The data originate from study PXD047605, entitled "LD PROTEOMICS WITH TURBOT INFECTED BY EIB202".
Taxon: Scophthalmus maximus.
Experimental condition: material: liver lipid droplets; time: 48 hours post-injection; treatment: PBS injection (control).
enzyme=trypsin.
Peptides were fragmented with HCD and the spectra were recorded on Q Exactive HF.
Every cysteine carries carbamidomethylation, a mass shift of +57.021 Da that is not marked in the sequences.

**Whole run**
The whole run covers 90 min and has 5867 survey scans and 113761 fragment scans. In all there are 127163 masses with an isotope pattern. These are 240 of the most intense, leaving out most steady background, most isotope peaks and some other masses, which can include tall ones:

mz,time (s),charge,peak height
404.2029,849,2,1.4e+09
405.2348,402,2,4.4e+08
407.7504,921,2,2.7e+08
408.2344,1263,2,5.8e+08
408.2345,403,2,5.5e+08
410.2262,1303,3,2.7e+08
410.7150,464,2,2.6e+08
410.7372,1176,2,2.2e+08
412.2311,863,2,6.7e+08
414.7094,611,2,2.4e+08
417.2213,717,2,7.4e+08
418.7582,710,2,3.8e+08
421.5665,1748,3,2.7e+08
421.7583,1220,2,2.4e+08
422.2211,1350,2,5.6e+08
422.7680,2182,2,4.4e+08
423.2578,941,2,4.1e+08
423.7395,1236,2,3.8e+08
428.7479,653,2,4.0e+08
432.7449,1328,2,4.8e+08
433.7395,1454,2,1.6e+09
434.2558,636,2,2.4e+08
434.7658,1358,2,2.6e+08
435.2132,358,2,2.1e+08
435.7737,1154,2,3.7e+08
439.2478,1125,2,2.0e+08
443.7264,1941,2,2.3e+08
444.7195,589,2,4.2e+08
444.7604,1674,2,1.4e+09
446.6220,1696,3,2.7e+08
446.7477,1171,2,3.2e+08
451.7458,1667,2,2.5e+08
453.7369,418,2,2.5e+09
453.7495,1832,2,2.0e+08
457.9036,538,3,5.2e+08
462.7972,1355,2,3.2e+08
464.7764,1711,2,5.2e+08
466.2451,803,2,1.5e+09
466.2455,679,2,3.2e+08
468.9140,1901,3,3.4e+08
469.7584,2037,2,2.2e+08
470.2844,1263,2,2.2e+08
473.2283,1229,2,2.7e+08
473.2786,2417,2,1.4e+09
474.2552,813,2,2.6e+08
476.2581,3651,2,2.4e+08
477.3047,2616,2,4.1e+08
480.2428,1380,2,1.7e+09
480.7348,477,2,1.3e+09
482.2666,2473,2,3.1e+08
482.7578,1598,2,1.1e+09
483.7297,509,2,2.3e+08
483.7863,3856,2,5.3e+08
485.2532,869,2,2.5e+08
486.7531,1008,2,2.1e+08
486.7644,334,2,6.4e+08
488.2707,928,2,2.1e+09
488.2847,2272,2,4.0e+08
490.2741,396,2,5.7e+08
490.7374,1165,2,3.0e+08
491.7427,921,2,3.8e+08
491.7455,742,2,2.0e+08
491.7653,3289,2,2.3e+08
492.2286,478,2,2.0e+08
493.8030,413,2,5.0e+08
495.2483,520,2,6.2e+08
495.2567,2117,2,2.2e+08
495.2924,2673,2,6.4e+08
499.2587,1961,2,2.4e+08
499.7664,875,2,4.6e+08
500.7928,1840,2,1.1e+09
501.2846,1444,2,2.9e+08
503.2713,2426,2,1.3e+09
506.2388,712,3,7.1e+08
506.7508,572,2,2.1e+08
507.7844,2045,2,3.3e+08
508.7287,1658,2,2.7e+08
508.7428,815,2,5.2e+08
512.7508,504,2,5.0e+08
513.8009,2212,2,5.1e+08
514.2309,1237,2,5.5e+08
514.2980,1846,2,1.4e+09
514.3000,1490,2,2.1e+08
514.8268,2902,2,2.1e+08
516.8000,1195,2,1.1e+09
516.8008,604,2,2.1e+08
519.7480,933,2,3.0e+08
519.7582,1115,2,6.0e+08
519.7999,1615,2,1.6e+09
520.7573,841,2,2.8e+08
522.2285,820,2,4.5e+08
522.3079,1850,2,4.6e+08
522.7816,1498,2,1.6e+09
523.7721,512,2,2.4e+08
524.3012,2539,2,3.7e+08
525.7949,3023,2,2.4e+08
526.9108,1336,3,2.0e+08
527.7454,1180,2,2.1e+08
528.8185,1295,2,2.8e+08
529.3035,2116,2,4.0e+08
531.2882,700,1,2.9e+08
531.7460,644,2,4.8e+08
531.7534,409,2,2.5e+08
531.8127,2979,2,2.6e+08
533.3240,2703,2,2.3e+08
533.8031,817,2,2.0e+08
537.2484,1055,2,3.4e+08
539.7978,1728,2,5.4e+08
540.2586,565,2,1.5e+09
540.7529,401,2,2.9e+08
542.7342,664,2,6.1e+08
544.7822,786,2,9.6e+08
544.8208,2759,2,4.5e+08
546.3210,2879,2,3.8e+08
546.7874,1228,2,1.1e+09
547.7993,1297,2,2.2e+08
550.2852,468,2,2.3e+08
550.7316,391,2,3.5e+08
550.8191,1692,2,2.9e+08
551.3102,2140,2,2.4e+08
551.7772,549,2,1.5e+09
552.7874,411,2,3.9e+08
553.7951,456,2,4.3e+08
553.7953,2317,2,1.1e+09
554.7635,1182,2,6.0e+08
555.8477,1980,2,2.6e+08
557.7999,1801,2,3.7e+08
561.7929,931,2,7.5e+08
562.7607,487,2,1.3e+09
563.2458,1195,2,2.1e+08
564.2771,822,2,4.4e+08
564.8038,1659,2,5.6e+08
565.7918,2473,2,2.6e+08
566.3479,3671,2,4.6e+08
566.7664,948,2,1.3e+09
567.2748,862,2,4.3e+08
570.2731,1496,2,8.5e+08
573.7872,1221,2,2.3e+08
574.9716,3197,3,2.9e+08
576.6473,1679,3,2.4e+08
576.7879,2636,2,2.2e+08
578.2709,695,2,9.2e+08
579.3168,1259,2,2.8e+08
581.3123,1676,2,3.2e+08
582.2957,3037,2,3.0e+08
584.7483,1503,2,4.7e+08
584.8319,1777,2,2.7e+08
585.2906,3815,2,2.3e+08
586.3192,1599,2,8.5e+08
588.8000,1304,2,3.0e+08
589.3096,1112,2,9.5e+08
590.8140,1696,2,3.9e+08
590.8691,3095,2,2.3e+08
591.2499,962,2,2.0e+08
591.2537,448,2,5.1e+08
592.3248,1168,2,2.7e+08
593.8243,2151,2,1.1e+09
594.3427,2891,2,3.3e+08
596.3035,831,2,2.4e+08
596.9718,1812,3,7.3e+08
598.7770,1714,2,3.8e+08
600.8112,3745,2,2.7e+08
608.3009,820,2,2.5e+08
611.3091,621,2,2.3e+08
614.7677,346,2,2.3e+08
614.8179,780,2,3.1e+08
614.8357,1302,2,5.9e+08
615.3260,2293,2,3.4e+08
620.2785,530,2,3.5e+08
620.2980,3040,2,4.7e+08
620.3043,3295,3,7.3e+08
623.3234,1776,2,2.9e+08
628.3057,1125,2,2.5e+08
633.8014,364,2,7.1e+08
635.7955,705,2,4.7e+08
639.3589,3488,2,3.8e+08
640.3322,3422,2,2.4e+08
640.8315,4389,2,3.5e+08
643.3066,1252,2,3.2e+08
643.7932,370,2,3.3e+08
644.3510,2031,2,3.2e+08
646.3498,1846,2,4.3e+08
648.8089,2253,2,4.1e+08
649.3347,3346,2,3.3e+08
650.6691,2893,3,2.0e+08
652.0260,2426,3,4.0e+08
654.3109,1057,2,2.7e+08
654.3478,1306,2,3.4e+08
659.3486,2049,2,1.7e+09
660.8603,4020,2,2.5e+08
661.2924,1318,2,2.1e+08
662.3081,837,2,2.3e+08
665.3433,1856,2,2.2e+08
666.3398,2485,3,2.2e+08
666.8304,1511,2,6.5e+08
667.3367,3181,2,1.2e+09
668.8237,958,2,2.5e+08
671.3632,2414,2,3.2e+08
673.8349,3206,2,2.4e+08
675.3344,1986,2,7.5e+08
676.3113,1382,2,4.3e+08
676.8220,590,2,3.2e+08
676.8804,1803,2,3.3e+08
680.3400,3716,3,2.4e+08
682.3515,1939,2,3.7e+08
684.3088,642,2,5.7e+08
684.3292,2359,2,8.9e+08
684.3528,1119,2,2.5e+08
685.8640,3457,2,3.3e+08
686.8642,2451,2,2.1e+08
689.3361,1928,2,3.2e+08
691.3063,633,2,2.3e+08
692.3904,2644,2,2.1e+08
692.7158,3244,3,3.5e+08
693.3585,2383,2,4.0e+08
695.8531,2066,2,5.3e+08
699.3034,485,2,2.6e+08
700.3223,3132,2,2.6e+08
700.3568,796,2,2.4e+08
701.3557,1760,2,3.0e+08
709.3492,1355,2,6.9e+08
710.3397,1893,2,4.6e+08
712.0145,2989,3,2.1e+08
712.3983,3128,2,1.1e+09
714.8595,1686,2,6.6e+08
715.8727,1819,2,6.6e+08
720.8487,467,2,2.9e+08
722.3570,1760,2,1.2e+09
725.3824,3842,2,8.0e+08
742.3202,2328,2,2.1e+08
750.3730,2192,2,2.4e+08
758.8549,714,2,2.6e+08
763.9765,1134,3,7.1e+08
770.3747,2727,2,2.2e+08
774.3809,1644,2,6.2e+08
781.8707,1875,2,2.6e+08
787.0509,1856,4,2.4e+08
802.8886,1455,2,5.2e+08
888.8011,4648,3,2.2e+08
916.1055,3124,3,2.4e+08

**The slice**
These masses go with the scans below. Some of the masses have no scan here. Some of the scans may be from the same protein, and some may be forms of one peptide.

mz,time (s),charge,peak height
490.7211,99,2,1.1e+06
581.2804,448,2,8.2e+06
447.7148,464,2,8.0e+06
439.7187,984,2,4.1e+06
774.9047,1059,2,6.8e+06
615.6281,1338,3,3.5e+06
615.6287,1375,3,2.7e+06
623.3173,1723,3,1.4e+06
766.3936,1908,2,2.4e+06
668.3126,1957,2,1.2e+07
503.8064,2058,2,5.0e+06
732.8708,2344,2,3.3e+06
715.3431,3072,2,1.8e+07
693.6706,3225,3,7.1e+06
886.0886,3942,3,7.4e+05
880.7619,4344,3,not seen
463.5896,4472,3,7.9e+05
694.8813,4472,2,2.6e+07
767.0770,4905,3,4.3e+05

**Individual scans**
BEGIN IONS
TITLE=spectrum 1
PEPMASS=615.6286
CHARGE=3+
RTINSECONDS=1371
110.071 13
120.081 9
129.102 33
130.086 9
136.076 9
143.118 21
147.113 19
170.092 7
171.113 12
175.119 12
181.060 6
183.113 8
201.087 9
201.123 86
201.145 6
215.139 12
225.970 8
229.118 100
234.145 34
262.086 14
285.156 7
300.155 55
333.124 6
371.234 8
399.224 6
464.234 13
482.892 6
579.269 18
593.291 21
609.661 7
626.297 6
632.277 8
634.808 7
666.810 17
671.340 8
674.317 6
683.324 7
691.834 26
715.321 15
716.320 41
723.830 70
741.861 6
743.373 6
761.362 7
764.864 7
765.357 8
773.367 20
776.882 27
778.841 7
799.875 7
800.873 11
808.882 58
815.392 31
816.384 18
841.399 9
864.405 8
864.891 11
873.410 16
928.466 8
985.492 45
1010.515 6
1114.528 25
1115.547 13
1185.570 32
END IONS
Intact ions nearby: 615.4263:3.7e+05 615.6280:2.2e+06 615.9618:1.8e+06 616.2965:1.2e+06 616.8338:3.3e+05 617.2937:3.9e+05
Explained peaks:
  147.113 y1
  234.145 y2
  464.234 y4
  579.269 y5
  716.320 y6
  815.392 y7
  928.466 y8
  985.492 y9
  1114.528 y10
  1185.570 y11
  593.291 y11++
  666.810 y12++
  723.830 y13++
  773.367 y14++
  808.882 y15++
  873.410 y16++
  229.118 b2
  300.155 b3
  399.224 b4
  129.102 y1-H2O
  130.086 y1-NH3
  634.808 y12-CH4SO++
  691.834 y13-CH4SO++
  715.321 y13-NH3++
  776.882 y15-CH4SO++
  799.875 y15-H2O++
  841.399 y16-CH4SO++
  864.405 y16-H2O++
  864.891 y16-NH3++
  201.123 a2
  143.118 internal AV-CO
  171.113 internal AV
  201.087 internal EA
  262.086 internal NM(+15.99)
  285.156 internal AVN
  333.124 internal NM(+15.99)A
  110.071 H immonium
Top hit: VEAVNM(+15.99)AEGIVHDTESK [99%]
Protein: Stress-70 protein, mitochondrial (hspa9, A0A8D3DJR9)

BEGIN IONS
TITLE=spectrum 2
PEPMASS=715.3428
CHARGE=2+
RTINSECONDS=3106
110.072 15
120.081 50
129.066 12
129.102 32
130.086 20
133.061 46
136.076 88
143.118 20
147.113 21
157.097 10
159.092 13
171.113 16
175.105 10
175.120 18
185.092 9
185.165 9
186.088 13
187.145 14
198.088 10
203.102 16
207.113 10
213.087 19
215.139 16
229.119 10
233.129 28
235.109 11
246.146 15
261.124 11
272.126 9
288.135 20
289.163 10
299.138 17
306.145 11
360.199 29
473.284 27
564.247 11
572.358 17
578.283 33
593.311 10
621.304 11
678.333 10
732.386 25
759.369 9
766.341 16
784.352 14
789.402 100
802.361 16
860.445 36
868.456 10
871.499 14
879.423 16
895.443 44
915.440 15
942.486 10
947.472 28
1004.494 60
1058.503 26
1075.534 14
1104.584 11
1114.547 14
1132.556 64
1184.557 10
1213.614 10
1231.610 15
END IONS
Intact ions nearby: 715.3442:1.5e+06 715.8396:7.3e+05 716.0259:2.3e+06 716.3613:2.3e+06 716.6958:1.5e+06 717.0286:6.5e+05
Explained peaks: none
Top hit: no reliable match
Several fragments fit a peptide of similar m/z: TTSYSYVIVGAGSAGCVLANR (3+, m/z 716.03): y1 175.120, b2 203.102, y2 289.163, y3 360.199, y4 473.284, y6 732.386, y7 789.402, b7 802.361, y8 860.445, b8 915.440, y9 947.472, y10 1004.494, y11 1075.534, y12 1132.556

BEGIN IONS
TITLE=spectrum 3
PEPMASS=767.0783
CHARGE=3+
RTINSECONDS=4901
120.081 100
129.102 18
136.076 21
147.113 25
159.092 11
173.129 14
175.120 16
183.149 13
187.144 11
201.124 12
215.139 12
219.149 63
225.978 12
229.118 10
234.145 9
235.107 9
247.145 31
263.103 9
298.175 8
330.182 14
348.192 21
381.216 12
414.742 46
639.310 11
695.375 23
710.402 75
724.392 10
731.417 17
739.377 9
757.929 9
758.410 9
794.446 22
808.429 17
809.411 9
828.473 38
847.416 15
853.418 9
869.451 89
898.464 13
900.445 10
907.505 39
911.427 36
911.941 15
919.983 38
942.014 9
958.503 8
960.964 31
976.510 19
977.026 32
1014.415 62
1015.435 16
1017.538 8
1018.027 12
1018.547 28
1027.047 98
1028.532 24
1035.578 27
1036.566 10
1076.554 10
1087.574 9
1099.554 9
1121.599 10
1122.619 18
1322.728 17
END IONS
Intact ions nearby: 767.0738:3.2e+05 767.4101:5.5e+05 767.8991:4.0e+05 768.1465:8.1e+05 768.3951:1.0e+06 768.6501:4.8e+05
Explained peaks: none
Top hit: unidentified

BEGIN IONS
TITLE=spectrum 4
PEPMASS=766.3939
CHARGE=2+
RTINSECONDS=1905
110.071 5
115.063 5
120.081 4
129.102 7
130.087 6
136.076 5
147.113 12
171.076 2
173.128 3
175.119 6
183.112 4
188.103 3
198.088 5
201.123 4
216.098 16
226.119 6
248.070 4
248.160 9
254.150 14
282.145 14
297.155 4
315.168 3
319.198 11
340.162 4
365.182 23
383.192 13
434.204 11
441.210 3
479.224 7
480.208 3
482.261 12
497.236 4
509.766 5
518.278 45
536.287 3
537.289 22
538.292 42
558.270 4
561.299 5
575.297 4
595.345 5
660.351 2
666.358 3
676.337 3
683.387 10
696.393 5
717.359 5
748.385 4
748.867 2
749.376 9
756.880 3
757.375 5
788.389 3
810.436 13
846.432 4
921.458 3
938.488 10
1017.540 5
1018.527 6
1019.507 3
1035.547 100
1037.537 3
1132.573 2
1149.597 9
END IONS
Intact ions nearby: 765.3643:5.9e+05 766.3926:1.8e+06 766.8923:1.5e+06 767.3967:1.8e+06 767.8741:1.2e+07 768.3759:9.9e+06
Explained peaks:
  147.113 y1
  248.160 y2
  319.198 y3
  482.261 y4
  595.345 y5
  696.393 y6
  810.436 y7
  938.488 y8
  1035.547 y9
  518.278 y9++
  1149.597 y10
  575.297 y10++
  282.145 b3
  383.192 b4
  497.236 b5
  129.102 y1-H2O
  130.087 y1-NH3
  1017.540 y9-H2O
  1018.527 y9-NH3
  509.766 y9-NH3++
  1132.573 y10-NH3
  666.358 y12-H2O++
  365.182 b4-H2O
  479.224 b5-H2O
  480.208 b5-NH3
  254.150 a3
  173.128 internal VT-CO
  183.112 internal VT-H2O
  188.103 internal TN-CO
  198.088 internal TN-H2O
  201.123 internal VT
  216.098 internal TN
  226.119 internal PQ
  297.155 internal VTN-H2O
  315.168 internal VTN
  340.162 internal NPQ
  441.210 internal TNPQ
  717.359 internal PQNTLY
  136.076 Y immonium
Top hit: (-17.03)-QAVTNPQNTLYATK [99%]
Protein: Stress-70 protein, mitochondrial (hspa9, A0A8D3DJR9)

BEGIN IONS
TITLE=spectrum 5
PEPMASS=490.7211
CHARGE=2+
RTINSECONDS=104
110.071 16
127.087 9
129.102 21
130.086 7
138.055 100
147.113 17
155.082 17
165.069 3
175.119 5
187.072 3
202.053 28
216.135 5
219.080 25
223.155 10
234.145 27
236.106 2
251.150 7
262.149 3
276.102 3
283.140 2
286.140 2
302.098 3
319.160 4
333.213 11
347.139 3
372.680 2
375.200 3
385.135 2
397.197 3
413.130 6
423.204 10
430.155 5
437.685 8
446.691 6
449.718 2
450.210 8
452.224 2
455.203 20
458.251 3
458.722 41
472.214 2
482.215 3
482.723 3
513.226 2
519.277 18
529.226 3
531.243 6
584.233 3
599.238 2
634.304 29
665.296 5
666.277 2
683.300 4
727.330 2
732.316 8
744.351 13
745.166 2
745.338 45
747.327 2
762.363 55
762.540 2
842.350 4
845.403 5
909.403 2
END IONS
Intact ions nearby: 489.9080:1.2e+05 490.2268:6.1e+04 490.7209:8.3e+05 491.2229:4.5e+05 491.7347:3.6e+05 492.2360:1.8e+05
Explained peaks:
  147.113 y1
  234.145 y2
  333.213 y3
  519.277 y5
  634.304 y6
  762.363 y7
  909.403 y8
  455.203 y8++
  219.080 b2
  347.139 b3
  129.102 y1-H2O
  130.086 y1-NH3
  216.135 y2-H2O
  744.351 y7-H2O
  745.338 y7-NH3
  372.680 y7-H2O++
  845.403 y8-CH4SO
  423.204 y8-CH4SO++
  446.691 y8-NH3++
  155.082 b2-CH4SO
  283.140 b3-CH4SO
  584.233 b6-CH4SO
  683.300 b7-CH4SO
  458.722 p-CH4SO++
  187.072 internal GE
  276.102 internal M(+15.99)Q
  286.140 internal GEV
  302.098 internal DGE
  430.155 internal QDGE
Top hit: AM(+15.99)QDGEVSK [99%]
Protein: Stress-70 protein, mitochondrial (hspa9, A0A8D3DJR9)

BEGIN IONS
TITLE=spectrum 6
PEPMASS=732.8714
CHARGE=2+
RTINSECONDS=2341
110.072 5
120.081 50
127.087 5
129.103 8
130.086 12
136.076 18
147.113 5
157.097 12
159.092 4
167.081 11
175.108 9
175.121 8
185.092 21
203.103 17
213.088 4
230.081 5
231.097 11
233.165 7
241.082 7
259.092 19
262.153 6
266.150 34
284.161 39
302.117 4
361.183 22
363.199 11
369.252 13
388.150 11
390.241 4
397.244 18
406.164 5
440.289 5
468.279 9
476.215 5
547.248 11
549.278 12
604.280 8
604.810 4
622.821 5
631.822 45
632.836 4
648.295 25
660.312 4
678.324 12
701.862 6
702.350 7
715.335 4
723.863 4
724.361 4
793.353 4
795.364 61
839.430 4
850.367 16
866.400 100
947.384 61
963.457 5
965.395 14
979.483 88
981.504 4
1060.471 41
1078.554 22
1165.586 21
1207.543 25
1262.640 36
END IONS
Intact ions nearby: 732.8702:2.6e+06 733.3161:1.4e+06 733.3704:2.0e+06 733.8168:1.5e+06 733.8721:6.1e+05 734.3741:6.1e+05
Explained peaks:
  175.121 y1
  361.183 y3
  476.215 y4
  547.248 y5
  648.295 y6
  795.364 y7
  866.400 y8
  979.483 y9
  1078.554 y10
  1165.586 y11
  1262.640 y12
  631.822 y12++
  203.103 b2
  622.821 y12-H2O++
  185.092 b2-H2O
  175.108 a2
  723.863 p-H2O++
  724.361 p-NH3++
  266.150 internal PSV-H2O
  284.161 internal PSV
  397.244 internal PSVI
  468.279 internal PSVIA
  120.081 F immonium
Top hit: TTPSVIAFTADGER [99%]
Protein: Stress-70 protein, mitochondrial (hspa9, A0A8D3DJR9)

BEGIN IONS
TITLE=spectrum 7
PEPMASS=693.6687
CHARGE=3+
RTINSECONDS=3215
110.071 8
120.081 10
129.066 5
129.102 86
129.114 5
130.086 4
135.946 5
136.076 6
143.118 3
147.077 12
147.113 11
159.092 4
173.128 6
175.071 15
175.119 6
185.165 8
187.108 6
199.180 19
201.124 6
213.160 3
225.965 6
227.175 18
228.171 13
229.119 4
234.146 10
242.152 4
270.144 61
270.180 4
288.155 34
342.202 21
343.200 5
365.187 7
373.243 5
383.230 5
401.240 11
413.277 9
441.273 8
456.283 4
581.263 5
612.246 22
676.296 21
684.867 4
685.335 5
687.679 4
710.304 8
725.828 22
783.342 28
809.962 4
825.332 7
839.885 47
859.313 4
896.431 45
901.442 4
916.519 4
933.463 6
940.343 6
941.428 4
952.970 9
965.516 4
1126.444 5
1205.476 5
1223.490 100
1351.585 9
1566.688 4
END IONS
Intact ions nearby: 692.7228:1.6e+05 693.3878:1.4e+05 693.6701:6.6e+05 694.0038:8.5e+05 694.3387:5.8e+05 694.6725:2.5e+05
Explained peaks: none
Top hit: no confident match

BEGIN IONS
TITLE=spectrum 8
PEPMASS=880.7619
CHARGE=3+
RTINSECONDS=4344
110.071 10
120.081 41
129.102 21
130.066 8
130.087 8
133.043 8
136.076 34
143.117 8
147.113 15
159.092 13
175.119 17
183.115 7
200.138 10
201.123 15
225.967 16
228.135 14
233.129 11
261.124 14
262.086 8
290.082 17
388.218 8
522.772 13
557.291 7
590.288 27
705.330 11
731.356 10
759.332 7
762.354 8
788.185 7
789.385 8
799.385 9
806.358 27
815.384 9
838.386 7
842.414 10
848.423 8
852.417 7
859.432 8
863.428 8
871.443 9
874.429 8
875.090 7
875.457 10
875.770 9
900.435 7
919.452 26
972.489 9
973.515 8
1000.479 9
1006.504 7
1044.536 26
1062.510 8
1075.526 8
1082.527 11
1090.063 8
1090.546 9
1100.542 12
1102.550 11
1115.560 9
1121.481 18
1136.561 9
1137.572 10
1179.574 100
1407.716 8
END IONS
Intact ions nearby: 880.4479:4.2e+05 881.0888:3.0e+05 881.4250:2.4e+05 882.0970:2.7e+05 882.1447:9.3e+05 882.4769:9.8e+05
Explained peaks:
  147.113 y1
  388.218 y4
  705.330 y7
  806.358 y8
  919.452 y9
  1082.527 y10
  1179.574 y11
  590.288 y11++
  290.082 b2
  1121.481 b10
  129.102 y1-H2O
  130.087 y1-NH3
  859.432 y16-H2O++
  759.332 b7-H2O
  133.043 a1
  262.086 a2
  875.090 p-NH3+++
  136.076 Y immonium
Top hit: CELSSSLQTDINLPYLTMDASGPK [90%]
Protein: Stress-70 protein, mitochondrial (hspa9, A0A8D3DJR9)

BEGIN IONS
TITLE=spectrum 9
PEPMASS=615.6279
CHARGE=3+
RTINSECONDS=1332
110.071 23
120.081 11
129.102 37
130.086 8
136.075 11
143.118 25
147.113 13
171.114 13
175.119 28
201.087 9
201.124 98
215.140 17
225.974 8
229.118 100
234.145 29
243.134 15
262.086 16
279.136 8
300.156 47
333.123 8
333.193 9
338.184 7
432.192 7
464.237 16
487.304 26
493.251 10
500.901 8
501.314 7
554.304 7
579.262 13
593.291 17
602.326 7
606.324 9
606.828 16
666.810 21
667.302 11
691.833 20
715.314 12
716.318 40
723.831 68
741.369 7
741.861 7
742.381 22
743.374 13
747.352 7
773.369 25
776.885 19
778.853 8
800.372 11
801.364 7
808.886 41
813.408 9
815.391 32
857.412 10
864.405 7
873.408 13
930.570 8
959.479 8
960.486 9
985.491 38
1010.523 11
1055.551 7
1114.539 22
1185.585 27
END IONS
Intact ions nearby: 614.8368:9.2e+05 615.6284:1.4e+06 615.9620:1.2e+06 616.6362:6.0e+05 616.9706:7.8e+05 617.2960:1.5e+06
Same precursor as scan 1. The peaks in common include scan 1's y10, y11, y11++, y12++, y13++, y14++, y15++ and y16++.
Explained peaks:
  147.113 y1
  234.145 y2
  464.237 y4
  579.262 y5
  716.318 y6
  815.391 y7
  985.491 y9
  493.251 y9++
  1114.539 y10
  1185.585 y11
  593.291 y11++
  666.810 y12++
  723.831 y13++
  773.369 y14++
  808.886 y15++
  873.408 y16++
  229.118 b2
  300.156 b3
  129.102 y1-H2O
  130.086 y1-NH3
  691.833 y13-CH4SO++
  715.314 y13-NH3++
  741.369 y14-CH4SO++
  776.885 y15-CH4SO++
  800.372 y15-NH3++
  864.405 y16-H2O++
  201.124 a2
  143.118 internal AV-CO
  171.114 internal AV
  201.087 internal EA
  262.086 internal NM(+15.99)
  333.123 internal NM(+15.99)A
  432.192 internal AVNM(+15.99)
  110.071 H immonium
Top hit: VEAVNM(+15.99)AEGIVHDTESK [99%]
Protein: Stress-70 protein, mitochondrial (hspa9, A0A8D3DJR9)

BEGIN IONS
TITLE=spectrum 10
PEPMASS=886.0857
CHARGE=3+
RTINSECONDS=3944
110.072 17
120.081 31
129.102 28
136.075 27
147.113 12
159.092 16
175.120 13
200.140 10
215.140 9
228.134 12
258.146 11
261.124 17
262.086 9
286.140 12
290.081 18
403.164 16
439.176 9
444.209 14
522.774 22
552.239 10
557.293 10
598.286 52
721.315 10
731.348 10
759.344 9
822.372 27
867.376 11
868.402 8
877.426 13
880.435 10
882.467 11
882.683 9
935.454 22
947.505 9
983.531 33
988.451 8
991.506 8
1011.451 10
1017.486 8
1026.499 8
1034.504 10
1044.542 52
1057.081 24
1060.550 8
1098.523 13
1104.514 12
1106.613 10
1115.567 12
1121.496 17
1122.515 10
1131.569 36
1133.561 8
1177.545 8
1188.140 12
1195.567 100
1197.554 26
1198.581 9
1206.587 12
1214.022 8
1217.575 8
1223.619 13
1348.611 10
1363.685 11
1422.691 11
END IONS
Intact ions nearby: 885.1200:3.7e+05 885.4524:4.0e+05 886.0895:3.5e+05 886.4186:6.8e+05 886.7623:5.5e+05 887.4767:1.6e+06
Against scan 8, this peptide measures about 15.97 Da heavier. Shared peaks include scan 8's b2, b10 and y1. Shifted by that mass, divided by the ion's charge: scan 8's y7 to 721.315, y11 to 1195.567, y11++ to 598.286.
Explained peaks:
  147.113 y1
  721.315 y7
  822.372 y8
  935.454 y9
  1098.523 y10
  1195.567 y11
  598.286 y11++
  1422.691 y13
  290.081 b2
  403.164 b3
  1121.496 b10
  1348.611 b12
  129.102 y1-H2O
  1131.569 y11-CH4SO
  1177.545 y11-H2O
  759.344 b7-H2O
  988.451 b9-H2O
  262.086 a2
  444.209 internal TDIN
  136.075 Y immonium
Top hit: CELSSSLQTDINLPYLTM(+15.99)DASGPK [90%]
Protein: Stress-70 protein, mitochondrial (hspa9, A0A8D3DJR9)

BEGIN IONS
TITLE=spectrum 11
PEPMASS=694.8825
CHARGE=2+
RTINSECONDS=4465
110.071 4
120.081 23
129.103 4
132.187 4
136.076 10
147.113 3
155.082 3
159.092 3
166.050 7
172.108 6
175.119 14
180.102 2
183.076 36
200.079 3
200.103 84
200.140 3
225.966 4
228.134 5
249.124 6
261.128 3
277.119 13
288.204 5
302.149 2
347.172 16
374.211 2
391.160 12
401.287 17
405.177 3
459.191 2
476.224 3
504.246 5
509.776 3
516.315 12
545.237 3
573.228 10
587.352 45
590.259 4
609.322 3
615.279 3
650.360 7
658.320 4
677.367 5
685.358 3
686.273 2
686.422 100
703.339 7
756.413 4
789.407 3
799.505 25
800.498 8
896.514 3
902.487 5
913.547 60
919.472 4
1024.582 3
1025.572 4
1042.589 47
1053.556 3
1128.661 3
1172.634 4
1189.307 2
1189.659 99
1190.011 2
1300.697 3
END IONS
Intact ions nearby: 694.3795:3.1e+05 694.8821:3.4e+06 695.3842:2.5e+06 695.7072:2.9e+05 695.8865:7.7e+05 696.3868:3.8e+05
Explained peaks:
  175.119 y1
  288.204 y2
  401.287 y3
  516.315 y4
  587.352 y5
  686.422 y6
  799.505 y7
  913.547 y8
  1042.589 y9
  1189.659 y10
  200.103 b2
  347.172 b3
  590.259 b5
  703.339 b6
  896.514 y8-NH3
  1024.582 y9-H2O
  1025.572 y9-NH3
  1172.634 y10-NH3
  1300.697 y11-NH3
  650.360 y11-H2O++
  183.076 b2-NH3
  459.191 b4-NH3
  573.228 b5-NH3
  172.108 a2
  200.140 internal NI-CO
  228.134 internal NI
  249.124 internal FE-CO
  277.119 internal FE
  391.160 internal FEN
  405.177 internal QFE
  504.246 internal FENI
  120.081 F immonium
Top hit: AQFENIVADLIR [99%]
Protein: Stress-70 protein, mitochondrial (hspa9, A0A8D3DJR9)

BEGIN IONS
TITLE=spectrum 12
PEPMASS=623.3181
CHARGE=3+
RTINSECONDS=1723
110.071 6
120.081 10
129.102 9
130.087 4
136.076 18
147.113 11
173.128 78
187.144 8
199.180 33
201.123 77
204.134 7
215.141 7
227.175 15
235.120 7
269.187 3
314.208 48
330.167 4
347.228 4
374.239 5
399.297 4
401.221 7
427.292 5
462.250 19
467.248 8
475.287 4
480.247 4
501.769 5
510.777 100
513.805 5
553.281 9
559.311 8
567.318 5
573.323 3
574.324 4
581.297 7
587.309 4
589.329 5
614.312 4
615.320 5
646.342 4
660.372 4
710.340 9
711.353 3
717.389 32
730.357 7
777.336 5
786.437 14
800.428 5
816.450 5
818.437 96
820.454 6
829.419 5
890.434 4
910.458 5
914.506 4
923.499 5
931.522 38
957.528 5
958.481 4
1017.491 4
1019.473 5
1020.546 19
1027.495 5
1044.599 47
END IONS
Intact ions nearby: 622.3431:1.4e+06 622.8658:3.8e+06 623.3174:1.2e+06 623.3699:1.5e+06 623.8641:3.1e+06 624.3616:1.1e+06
Explained peaks: none
Top hit: not identified
Several fragments fit a peptide of similar m/z: TVLITGANTGIGK (2+, m/z 622.87): y1 147.113, b2 201.123, y2 204.134, b3 314.208, y4 374.239, b4 427.292, y5 475.287, y6 589.329, y7 660.372, y8 717.389, y9 818.437, y10 931.522, y11 1044.599

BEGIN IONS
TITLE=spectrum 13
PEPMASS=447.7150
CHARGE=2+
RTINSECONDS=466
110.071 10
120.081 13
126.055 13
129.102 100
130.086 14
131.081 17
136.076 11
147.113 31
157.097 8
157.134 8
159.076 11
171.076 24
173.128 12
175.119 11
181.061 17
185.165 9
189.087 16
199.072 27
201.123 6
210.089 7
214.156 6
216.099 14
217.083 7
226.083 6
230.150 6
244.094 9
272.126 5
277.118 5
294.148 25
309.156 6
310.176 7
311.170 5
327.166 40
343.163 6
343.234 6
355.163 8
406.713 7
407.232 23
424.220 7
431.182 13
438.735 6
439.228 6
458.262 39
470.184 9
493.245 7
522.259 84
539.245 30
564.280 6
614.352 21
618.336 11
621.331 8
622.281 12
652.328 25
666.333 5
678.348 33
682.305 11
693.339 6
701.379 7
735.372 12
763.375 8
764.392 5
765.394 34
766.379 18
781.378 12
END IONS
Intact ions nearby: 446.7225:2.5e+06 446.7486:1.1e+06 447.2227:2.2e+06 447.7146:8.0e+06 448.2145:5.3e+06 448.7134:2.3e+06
Explained peaks:
  147.113 y1
  294.148 y2
  407.232 y3
  522.259 y4
  621.331 y5
  311.170 y5++
  678.348 y6
  217.083 b2
  129.102 y1-H2O
  130.086 y1-NH3
  230.150 y2-CH4SO
  277.118 y2-NH3
  343.234 y3-CH4SO
  458.262 y4-CH4SO
  614.352 y6-CH4SO
  701.379 y7-CH4SO
  199.072 b2-H2O
  355.163 b4-H2O
  470.184 b5-H2O
  189.087 a2
  272.126 internal GVD
Top hit: ESGVDLM(+15.99)K [99%]
Protein: Stress-70 protein, mitochondrial (hspa9, A0A8D3DJR9)
Looks chimeric with: NELDNYK (2+, m/z 448.21): b2 244.094, y2 310.176, y3 424.220, y4 539.245, y5 652.328, y6 781.378

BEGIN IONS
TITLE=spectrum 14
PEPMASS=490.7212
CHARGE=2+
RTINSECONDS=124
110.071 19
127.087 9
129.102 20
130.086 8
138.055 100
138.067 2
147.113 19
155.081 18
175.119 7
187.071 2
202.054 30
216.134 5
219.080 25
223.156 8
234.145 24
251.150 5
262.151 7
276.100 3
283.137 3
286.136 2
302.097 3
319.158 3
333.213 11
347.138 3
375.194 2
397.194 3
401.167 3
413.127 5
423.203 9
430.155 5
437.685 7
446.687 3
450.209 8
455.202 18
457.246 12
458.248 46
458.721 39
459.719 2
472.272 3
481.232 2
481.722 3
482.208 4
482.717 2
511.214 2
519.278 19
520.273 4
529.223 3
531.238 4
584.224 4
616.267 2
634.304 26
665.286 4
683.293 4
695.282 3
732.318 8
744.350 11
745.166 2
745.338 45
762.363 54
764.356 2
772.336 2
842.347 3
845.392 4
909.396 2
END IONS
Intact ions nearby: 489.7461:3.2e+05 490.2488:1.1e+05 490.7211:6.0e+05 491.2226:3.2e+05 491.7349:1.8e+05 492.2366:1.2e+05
Same precursor as scan 5 and at about the same time. Recurring here: that scan's y1, y2, y3, y5, y6, y7, y8 and y8++.
Explained peaks:
  147.113 y1
  234.145 y2
  333.213 y3
  519.278 y5
  634.304 y6
  762.363 y7
  909.396 y8
  455.202 y8++
  219.080 b2
  347.138 b3
  129.102 y1-H2O
  130.086 y1-NH3
  216.134 y2-H2O
  744.350 y7-H2O
  745.338 y7-NH3
  423.203 y8-CH4SO++
  446.687 y8-NH3++
  155.081 b2-CH4SO
  283.137 b3-CH4SO
  458.721 p-CH4SO++
  482.208 p-NH3++
  302.097 internal DGE
  401.167 internal DGEV
  430.155 internal QDGE
Top hit: AM(+15.99)QDGEVSK [99%]
Protein: Stress-70 protein, mitochondrial (hspa9, A0A8D3DJR9)

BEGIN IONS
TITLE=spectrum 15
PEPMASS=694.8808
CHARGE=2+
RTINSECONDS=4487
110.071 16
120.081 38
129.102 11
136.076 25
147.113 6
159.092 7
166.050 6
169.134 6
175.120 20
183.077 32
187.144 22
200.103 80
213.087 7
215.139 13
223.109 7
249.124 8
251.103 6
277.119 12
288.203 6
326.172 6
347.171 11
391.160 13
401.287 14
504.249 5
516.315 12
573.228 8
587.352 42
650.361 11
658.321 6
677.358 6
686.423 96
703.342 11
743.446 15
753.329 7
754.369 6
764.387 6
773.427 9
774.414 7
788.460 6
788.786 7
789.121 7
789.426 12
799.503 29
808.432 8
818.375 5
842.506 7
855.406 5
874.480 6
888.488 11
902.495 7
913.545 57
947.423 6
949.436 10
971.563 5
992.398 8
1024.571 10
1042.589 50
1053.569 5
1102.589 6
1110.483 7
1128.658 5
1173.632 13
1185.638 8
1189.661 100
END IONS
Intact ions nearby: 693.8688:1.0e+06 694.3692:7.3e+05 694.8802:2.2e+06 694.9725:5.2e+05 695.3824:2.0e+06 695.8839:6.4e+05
Same precursor as scan 11 and at about the same time. The peaks in common include that scan's y3, y4, y5, y6, y7, y8, y9 and y10.
Explained peaks:
  175.120 y1
  288.203 y2
  401.287 y3
  516.315 y4
  587.352 y5
  686.423 y6
  799.503 y7
  913.545 y8
  1042.589 y9
  1189.661 y10
  200.103 b2
  347.171 b3
  703.342 b6
  1024.571 y9-H2O
  650.361 y11-H2O++
  183.077 b2-NH3
  573.228 b5-NH3
  249.124 internal FE-CO
  277.119 internal FE
  391.160 internal FEN
  504.249 internal FENI
  120.081 F immonium
Top hit: AQFENIVADLIR [99%]
Protein: Stress-70 protein, mitochondrial (hspa9, A0A8D3DJR9)

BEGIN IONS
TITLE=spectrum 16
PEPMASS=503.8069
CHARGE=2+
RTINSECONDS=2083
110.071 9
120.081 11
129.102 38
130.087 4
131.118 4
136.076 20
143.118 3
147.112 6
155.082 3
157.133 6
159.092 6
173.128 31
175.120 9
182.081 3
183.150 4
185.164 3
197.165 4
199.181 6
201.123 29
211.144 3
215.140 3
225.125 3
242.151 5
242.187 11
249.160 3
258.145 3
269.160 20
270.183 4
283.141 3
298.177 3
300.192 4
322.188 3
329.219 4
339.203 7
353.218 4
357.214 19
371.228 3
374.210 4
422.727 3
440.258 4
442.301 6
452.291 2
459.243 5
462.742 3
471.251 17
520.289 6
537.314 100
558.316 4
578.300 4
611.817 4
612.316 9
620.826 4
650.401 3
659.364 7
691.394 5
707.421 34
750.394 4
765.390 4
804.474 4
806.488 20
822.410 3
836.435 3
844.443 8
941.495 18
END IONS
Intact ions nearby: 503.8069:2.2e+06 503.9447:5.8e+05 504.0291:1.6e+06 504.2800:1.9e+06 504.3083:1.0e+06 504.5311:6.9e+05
Explained peaks:
  175.120 y1
  440.258 y4
  537.314 y5
  269.160 y5++
  650.401 y6
  707.421 y7
  806.488 y8
  201.123 b2
  300.192 b3
  357.214 b4
  520.289 y5-NH3
  339.203 b4-H2O
  452.291 b5-H2O
  173.128 a2
  329.219 a4
  183.150 internal IP-CO
  211.144 internal IP
  270.183 internal LVG
Top hit: SLVGIPPAPR [99%]
Protein: Stress-70 protein, mitochondrial (hspa9, A0A8D3DJR9)

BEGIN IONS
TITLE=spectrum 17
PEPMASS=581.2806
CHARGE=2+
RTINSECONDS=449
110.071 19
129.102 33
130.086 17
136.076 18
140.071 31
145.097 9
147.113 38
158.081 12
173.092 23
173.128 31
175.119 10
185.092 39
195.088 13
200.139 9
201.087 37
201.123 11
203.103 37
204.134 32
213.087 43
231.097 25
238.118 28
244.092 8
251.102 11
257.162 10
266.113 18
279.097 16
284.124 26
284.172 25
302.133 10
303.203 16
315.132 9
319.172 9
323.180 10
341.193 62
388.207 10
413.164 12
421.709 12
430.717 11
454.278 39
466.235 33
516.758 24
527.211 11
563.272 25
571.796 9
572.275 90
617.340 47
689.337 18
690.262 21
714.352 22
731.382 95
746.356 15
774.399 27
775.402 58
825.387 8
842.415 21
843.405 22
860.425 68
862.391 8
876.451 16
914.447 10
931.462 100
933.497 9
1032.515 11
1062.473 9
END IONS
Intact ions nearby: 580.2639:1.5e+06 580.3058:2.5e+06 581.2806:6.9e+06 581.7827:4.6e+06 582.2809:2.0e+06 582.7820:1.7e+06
Explained peaks:
  147.113 y1
  284.172 y2
  341.193 y3
  454.278 y4
  617.340 y5
  731.382 y6
  860.425 y7
  430.717 y7++
  931.462 y8
  466.235 y8++
  1032.515 y9
  516.758 y9++
  231.097 b2
  302.133 b3
  129.102 y1-H2O
  130.086 y1-NH3
  323.180 y3-H2O
  714.352 y6-NH3
  842.415 y7-H2O
  843.405 y7-NH3
  421.709 y7-H2O++
  213.087 b2-H2O
  284.124 b3-H2O
  413.164 b4-H2O
  527.211 b5-H2O
  203.103 a2
  572.275 p-H2O++
  145.097 internal TA-CO
  173.092 internal TA
  195.088 internal GH
  201.087 internal AE
  244.092 internal EN
  315.132 internal AEN
  110.071 H immonium
  136.076 Y immonium
Top hit: ETAENYLGHK [99%]
Protein: Stress-70 protein, mitochondrial (hspa9, A0A8D3DJR9)

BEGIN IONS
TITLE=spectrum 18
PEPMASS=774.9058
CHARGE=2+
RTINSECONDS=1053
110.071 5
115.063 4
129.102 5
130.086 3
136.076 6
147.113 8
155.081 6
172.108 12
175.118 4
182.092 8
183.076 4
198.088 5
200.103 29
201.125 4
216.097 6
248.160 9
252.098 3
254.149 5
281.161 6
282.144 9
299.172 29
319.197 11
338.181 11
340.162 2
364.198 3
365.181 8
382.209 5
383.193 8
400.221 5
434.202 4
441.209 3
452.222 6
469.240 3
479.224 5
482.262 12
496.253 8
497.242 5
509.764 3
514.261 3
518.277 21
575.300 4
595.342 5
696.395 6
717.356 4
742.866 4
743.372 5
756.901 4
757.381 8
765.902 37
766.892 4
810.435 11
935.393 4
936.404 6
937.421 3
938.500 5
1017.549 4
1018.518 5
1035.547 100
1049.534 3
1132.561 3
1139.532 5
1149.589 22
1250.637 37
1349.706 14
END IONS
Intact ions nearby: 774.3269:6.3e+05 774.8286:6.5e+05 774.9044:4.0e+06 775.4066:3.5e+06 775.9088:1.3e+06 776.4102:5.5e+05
Against scan 4, the neutral mass is about 17.02 Da heavier. The peaks in common include that scan's y5, y6, y7, y8, y9, y9++, y10 and y10++. Moved by the same mass: that scan's b3 to 299.172, b4 to 400.221, b5 to 514.261.
Explained peaks:
  147.113 y1
  248.160 y2
  319.197 y3
  482.262 y4
  595.342 y5
  696.395 y6
  810.435 y7
  938.500 y8
  1035.547 y9
  518.277 y9++
  1149.589 y10
  575.300 y10++
  1250.637 y11
  1349.706 y12
  200.103 b2
  299.172 b3
  400.221 b4
  514.261 b5
  129.102 y1-H2O
  130.086 y1-NH3
  1018.518 y9-NH3
  509.764 y9-NH3++
  1132.561 y10-NH3
  182.092 b2-H2O
  183.076 b2-NH3
  281.161 b3-H2O
  282.144 b3-NH3
  382.209 b4-H2O
  383.193 b4-NH3
  496.253 b5-H2O
  1049.534 b10-H2O
  172.108 a2
  765.902 p-H2O++
  198.088 internal TN-H2O
  201.125 internal VT
  216.097 internal TN
  340.162 internal NPQ
  441.209 internal TNPQ
  717.356 internal PQNTLY
  136.076 Y immonium
Top hit: QAVTNPQNTLYATK [99%]
Protein: Stress-70 protein, mitochondrial (hspa9, A0A8D3DJR9)

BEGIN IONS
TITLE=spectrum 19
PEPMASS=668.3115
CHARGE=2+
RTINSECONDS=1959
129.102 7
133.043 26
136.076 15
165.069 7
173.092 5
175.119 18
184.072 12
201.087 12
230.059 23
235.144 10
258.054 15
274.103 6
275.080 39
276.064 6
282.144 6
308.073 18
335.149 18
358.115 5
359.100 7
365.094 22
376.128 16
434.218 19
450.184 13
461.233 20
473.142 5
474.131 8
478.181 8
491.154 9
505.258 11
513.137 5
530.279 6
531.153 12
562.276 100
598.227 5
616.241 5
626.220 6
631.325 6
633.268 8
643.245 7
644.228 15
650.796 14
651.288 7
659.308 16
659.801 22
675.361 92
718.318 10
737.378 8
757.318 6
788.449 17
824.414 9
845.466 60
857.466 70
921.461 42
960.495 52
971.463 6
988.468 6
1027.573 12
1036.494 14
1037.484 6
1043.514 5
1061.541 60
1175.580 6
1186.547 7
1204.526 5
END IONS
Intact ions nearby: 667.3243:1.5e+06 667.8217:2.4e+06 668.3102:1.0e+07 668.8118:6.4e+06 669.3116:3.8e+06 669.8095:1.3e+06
Explained peaks:
  175.119 y1
  335.149 y2
  434.218 y3
  505.258 y4
  562.276 y5
  675.361 y6
  788.449 y7
  845.466 y8
  960.495 y9
  1061.541 y10
  1175.580 y11
  275.080 b2
  376.128 b3
  491.154 b4
  258.054 b2-NH3
  358.115 b3-H2O
  359.100 b3-NH3
  473.142 b4-H2O
  474.131 b4-NH3
  531.153 b5-NH3
  643.245 b6-H2O
  644.228 b6-NH3
  757.318 b7-NH3
  133.043 a1
  659.308 p-H2O++
  659.801 p-NH3++
  274.103 internal TDG
Top hit: CNTDGLLGAVCR [99%]
Protein: Complement component C9 (LOC118284495, A0A8D3AL98)
Looks chimeric with: M(+15.99)CGLPVQVVCR (2+, m/z 667.82): b2 308.073, b3 365.094, b4 478.181, y7 857.466, y9 1027.573

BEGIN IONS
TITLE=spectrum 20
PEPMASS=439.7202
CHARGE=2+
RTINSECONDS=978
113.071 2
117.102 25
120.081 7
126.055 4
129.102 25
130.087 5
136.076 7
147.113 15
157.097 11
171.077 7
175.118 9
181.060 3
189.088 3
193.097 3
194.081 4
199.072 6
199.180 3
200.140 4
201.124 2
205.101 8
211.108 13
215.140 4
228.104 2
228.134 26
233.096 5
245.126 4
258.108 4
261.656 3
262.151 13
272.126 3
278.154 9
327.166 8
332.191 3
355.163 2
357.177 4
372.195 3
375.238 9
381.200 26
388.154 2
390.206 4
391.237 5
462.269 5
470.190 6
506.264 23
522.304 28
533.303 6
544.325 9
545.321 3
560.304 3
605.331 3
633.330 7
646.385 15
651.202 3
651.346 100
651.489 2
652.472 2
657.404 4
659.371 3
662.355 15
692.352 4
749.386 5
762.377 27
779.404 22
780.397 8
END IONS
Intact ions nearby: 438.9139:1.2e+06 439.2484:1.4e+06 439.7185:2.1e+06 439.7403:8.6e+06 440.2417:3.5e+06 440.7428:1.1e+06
Compared with scan 13, this peptide measures about 15.99 Da lighter. Shared peaks include that scan's y1. Shifted by that mass: that scan's y2 to 278.154, y3 to 391.237, y4 to 506.264, y5 to 605.331, y6 to 662.355.
Explained peaks:
  147.113 y1
  278.154 y2
  391.237 y3
  506.264 y4
  605.331 y5
  662.355 y6
  749.386 y7
  129.102 y1-H2O
  130.087 y1-NH3
  199.072 b2-H2O
  355.163 b4-H2O
  470.190 b5-H2O
  189.088 a2
Top hit: ESGVDLMK [99%]
Protein: Stress-70 protein, mitochondrial (hspa9, A0A8D3DJR9)

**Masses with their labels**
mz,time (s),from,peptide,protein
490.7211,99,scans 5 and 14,AM(+15.99)QDGEVSK,hspa9
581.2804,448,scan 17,ETAENYLGHK,hspa9
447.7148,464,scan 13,ESGVDLM(+15.99)K,hspa9
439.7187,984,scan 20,ESGVDLMK,hspa9
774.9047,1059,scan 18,QAVTNPQNTLYATK,hspa9
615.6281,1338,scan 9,VEAVNM(+15.99)AEGIVHDTESK,hspa9
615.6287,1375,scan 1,VEAVNM(+15.99)AEGIVHDTESK,hspa9
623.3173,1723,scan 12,not assigned,-
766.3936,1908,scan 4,(-17.03)-QAVTNPQNTLYATK,hspa9
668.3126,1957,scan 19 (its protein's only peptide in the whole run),CNTDGLLGAVCR,Complement component C9 (A0A8D3AL98) (rests on one peptide)
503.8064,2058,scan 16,SLVGIPPAPR,hspa9
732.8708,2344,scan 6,TTPSVIAFTADGER,hspa9
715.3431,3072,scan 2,not assigned,-
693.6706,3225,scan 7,not assigned,-
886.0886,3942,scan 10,CELSSSLQTDINLPYLTM(+15.99)DASGPK,hspa9
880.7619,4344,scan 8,CELSSSLQTDINLPYLTMDASGPK,hspa9
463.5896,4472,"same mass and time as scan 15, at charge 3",AQFENIVADLIR,hspa9
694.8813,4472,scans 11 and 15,AQFENIVADLIR,hspa9
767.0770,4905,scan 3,not assigned,-

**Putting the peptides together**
- Scans 1, 4, 5, 6, 8, 9, 10, 11, 13, 14, 15, 16, 17, 18 and 20: 9 peptides of Stress-70 protein, mitochondrial (hspa9, A0A8D3DJR9). These scans cover residues 86-99, 108-121, 176-185, 293-300, 317-340, 349-360, 369-377, 504-513 and 579-595 of its 685 residues.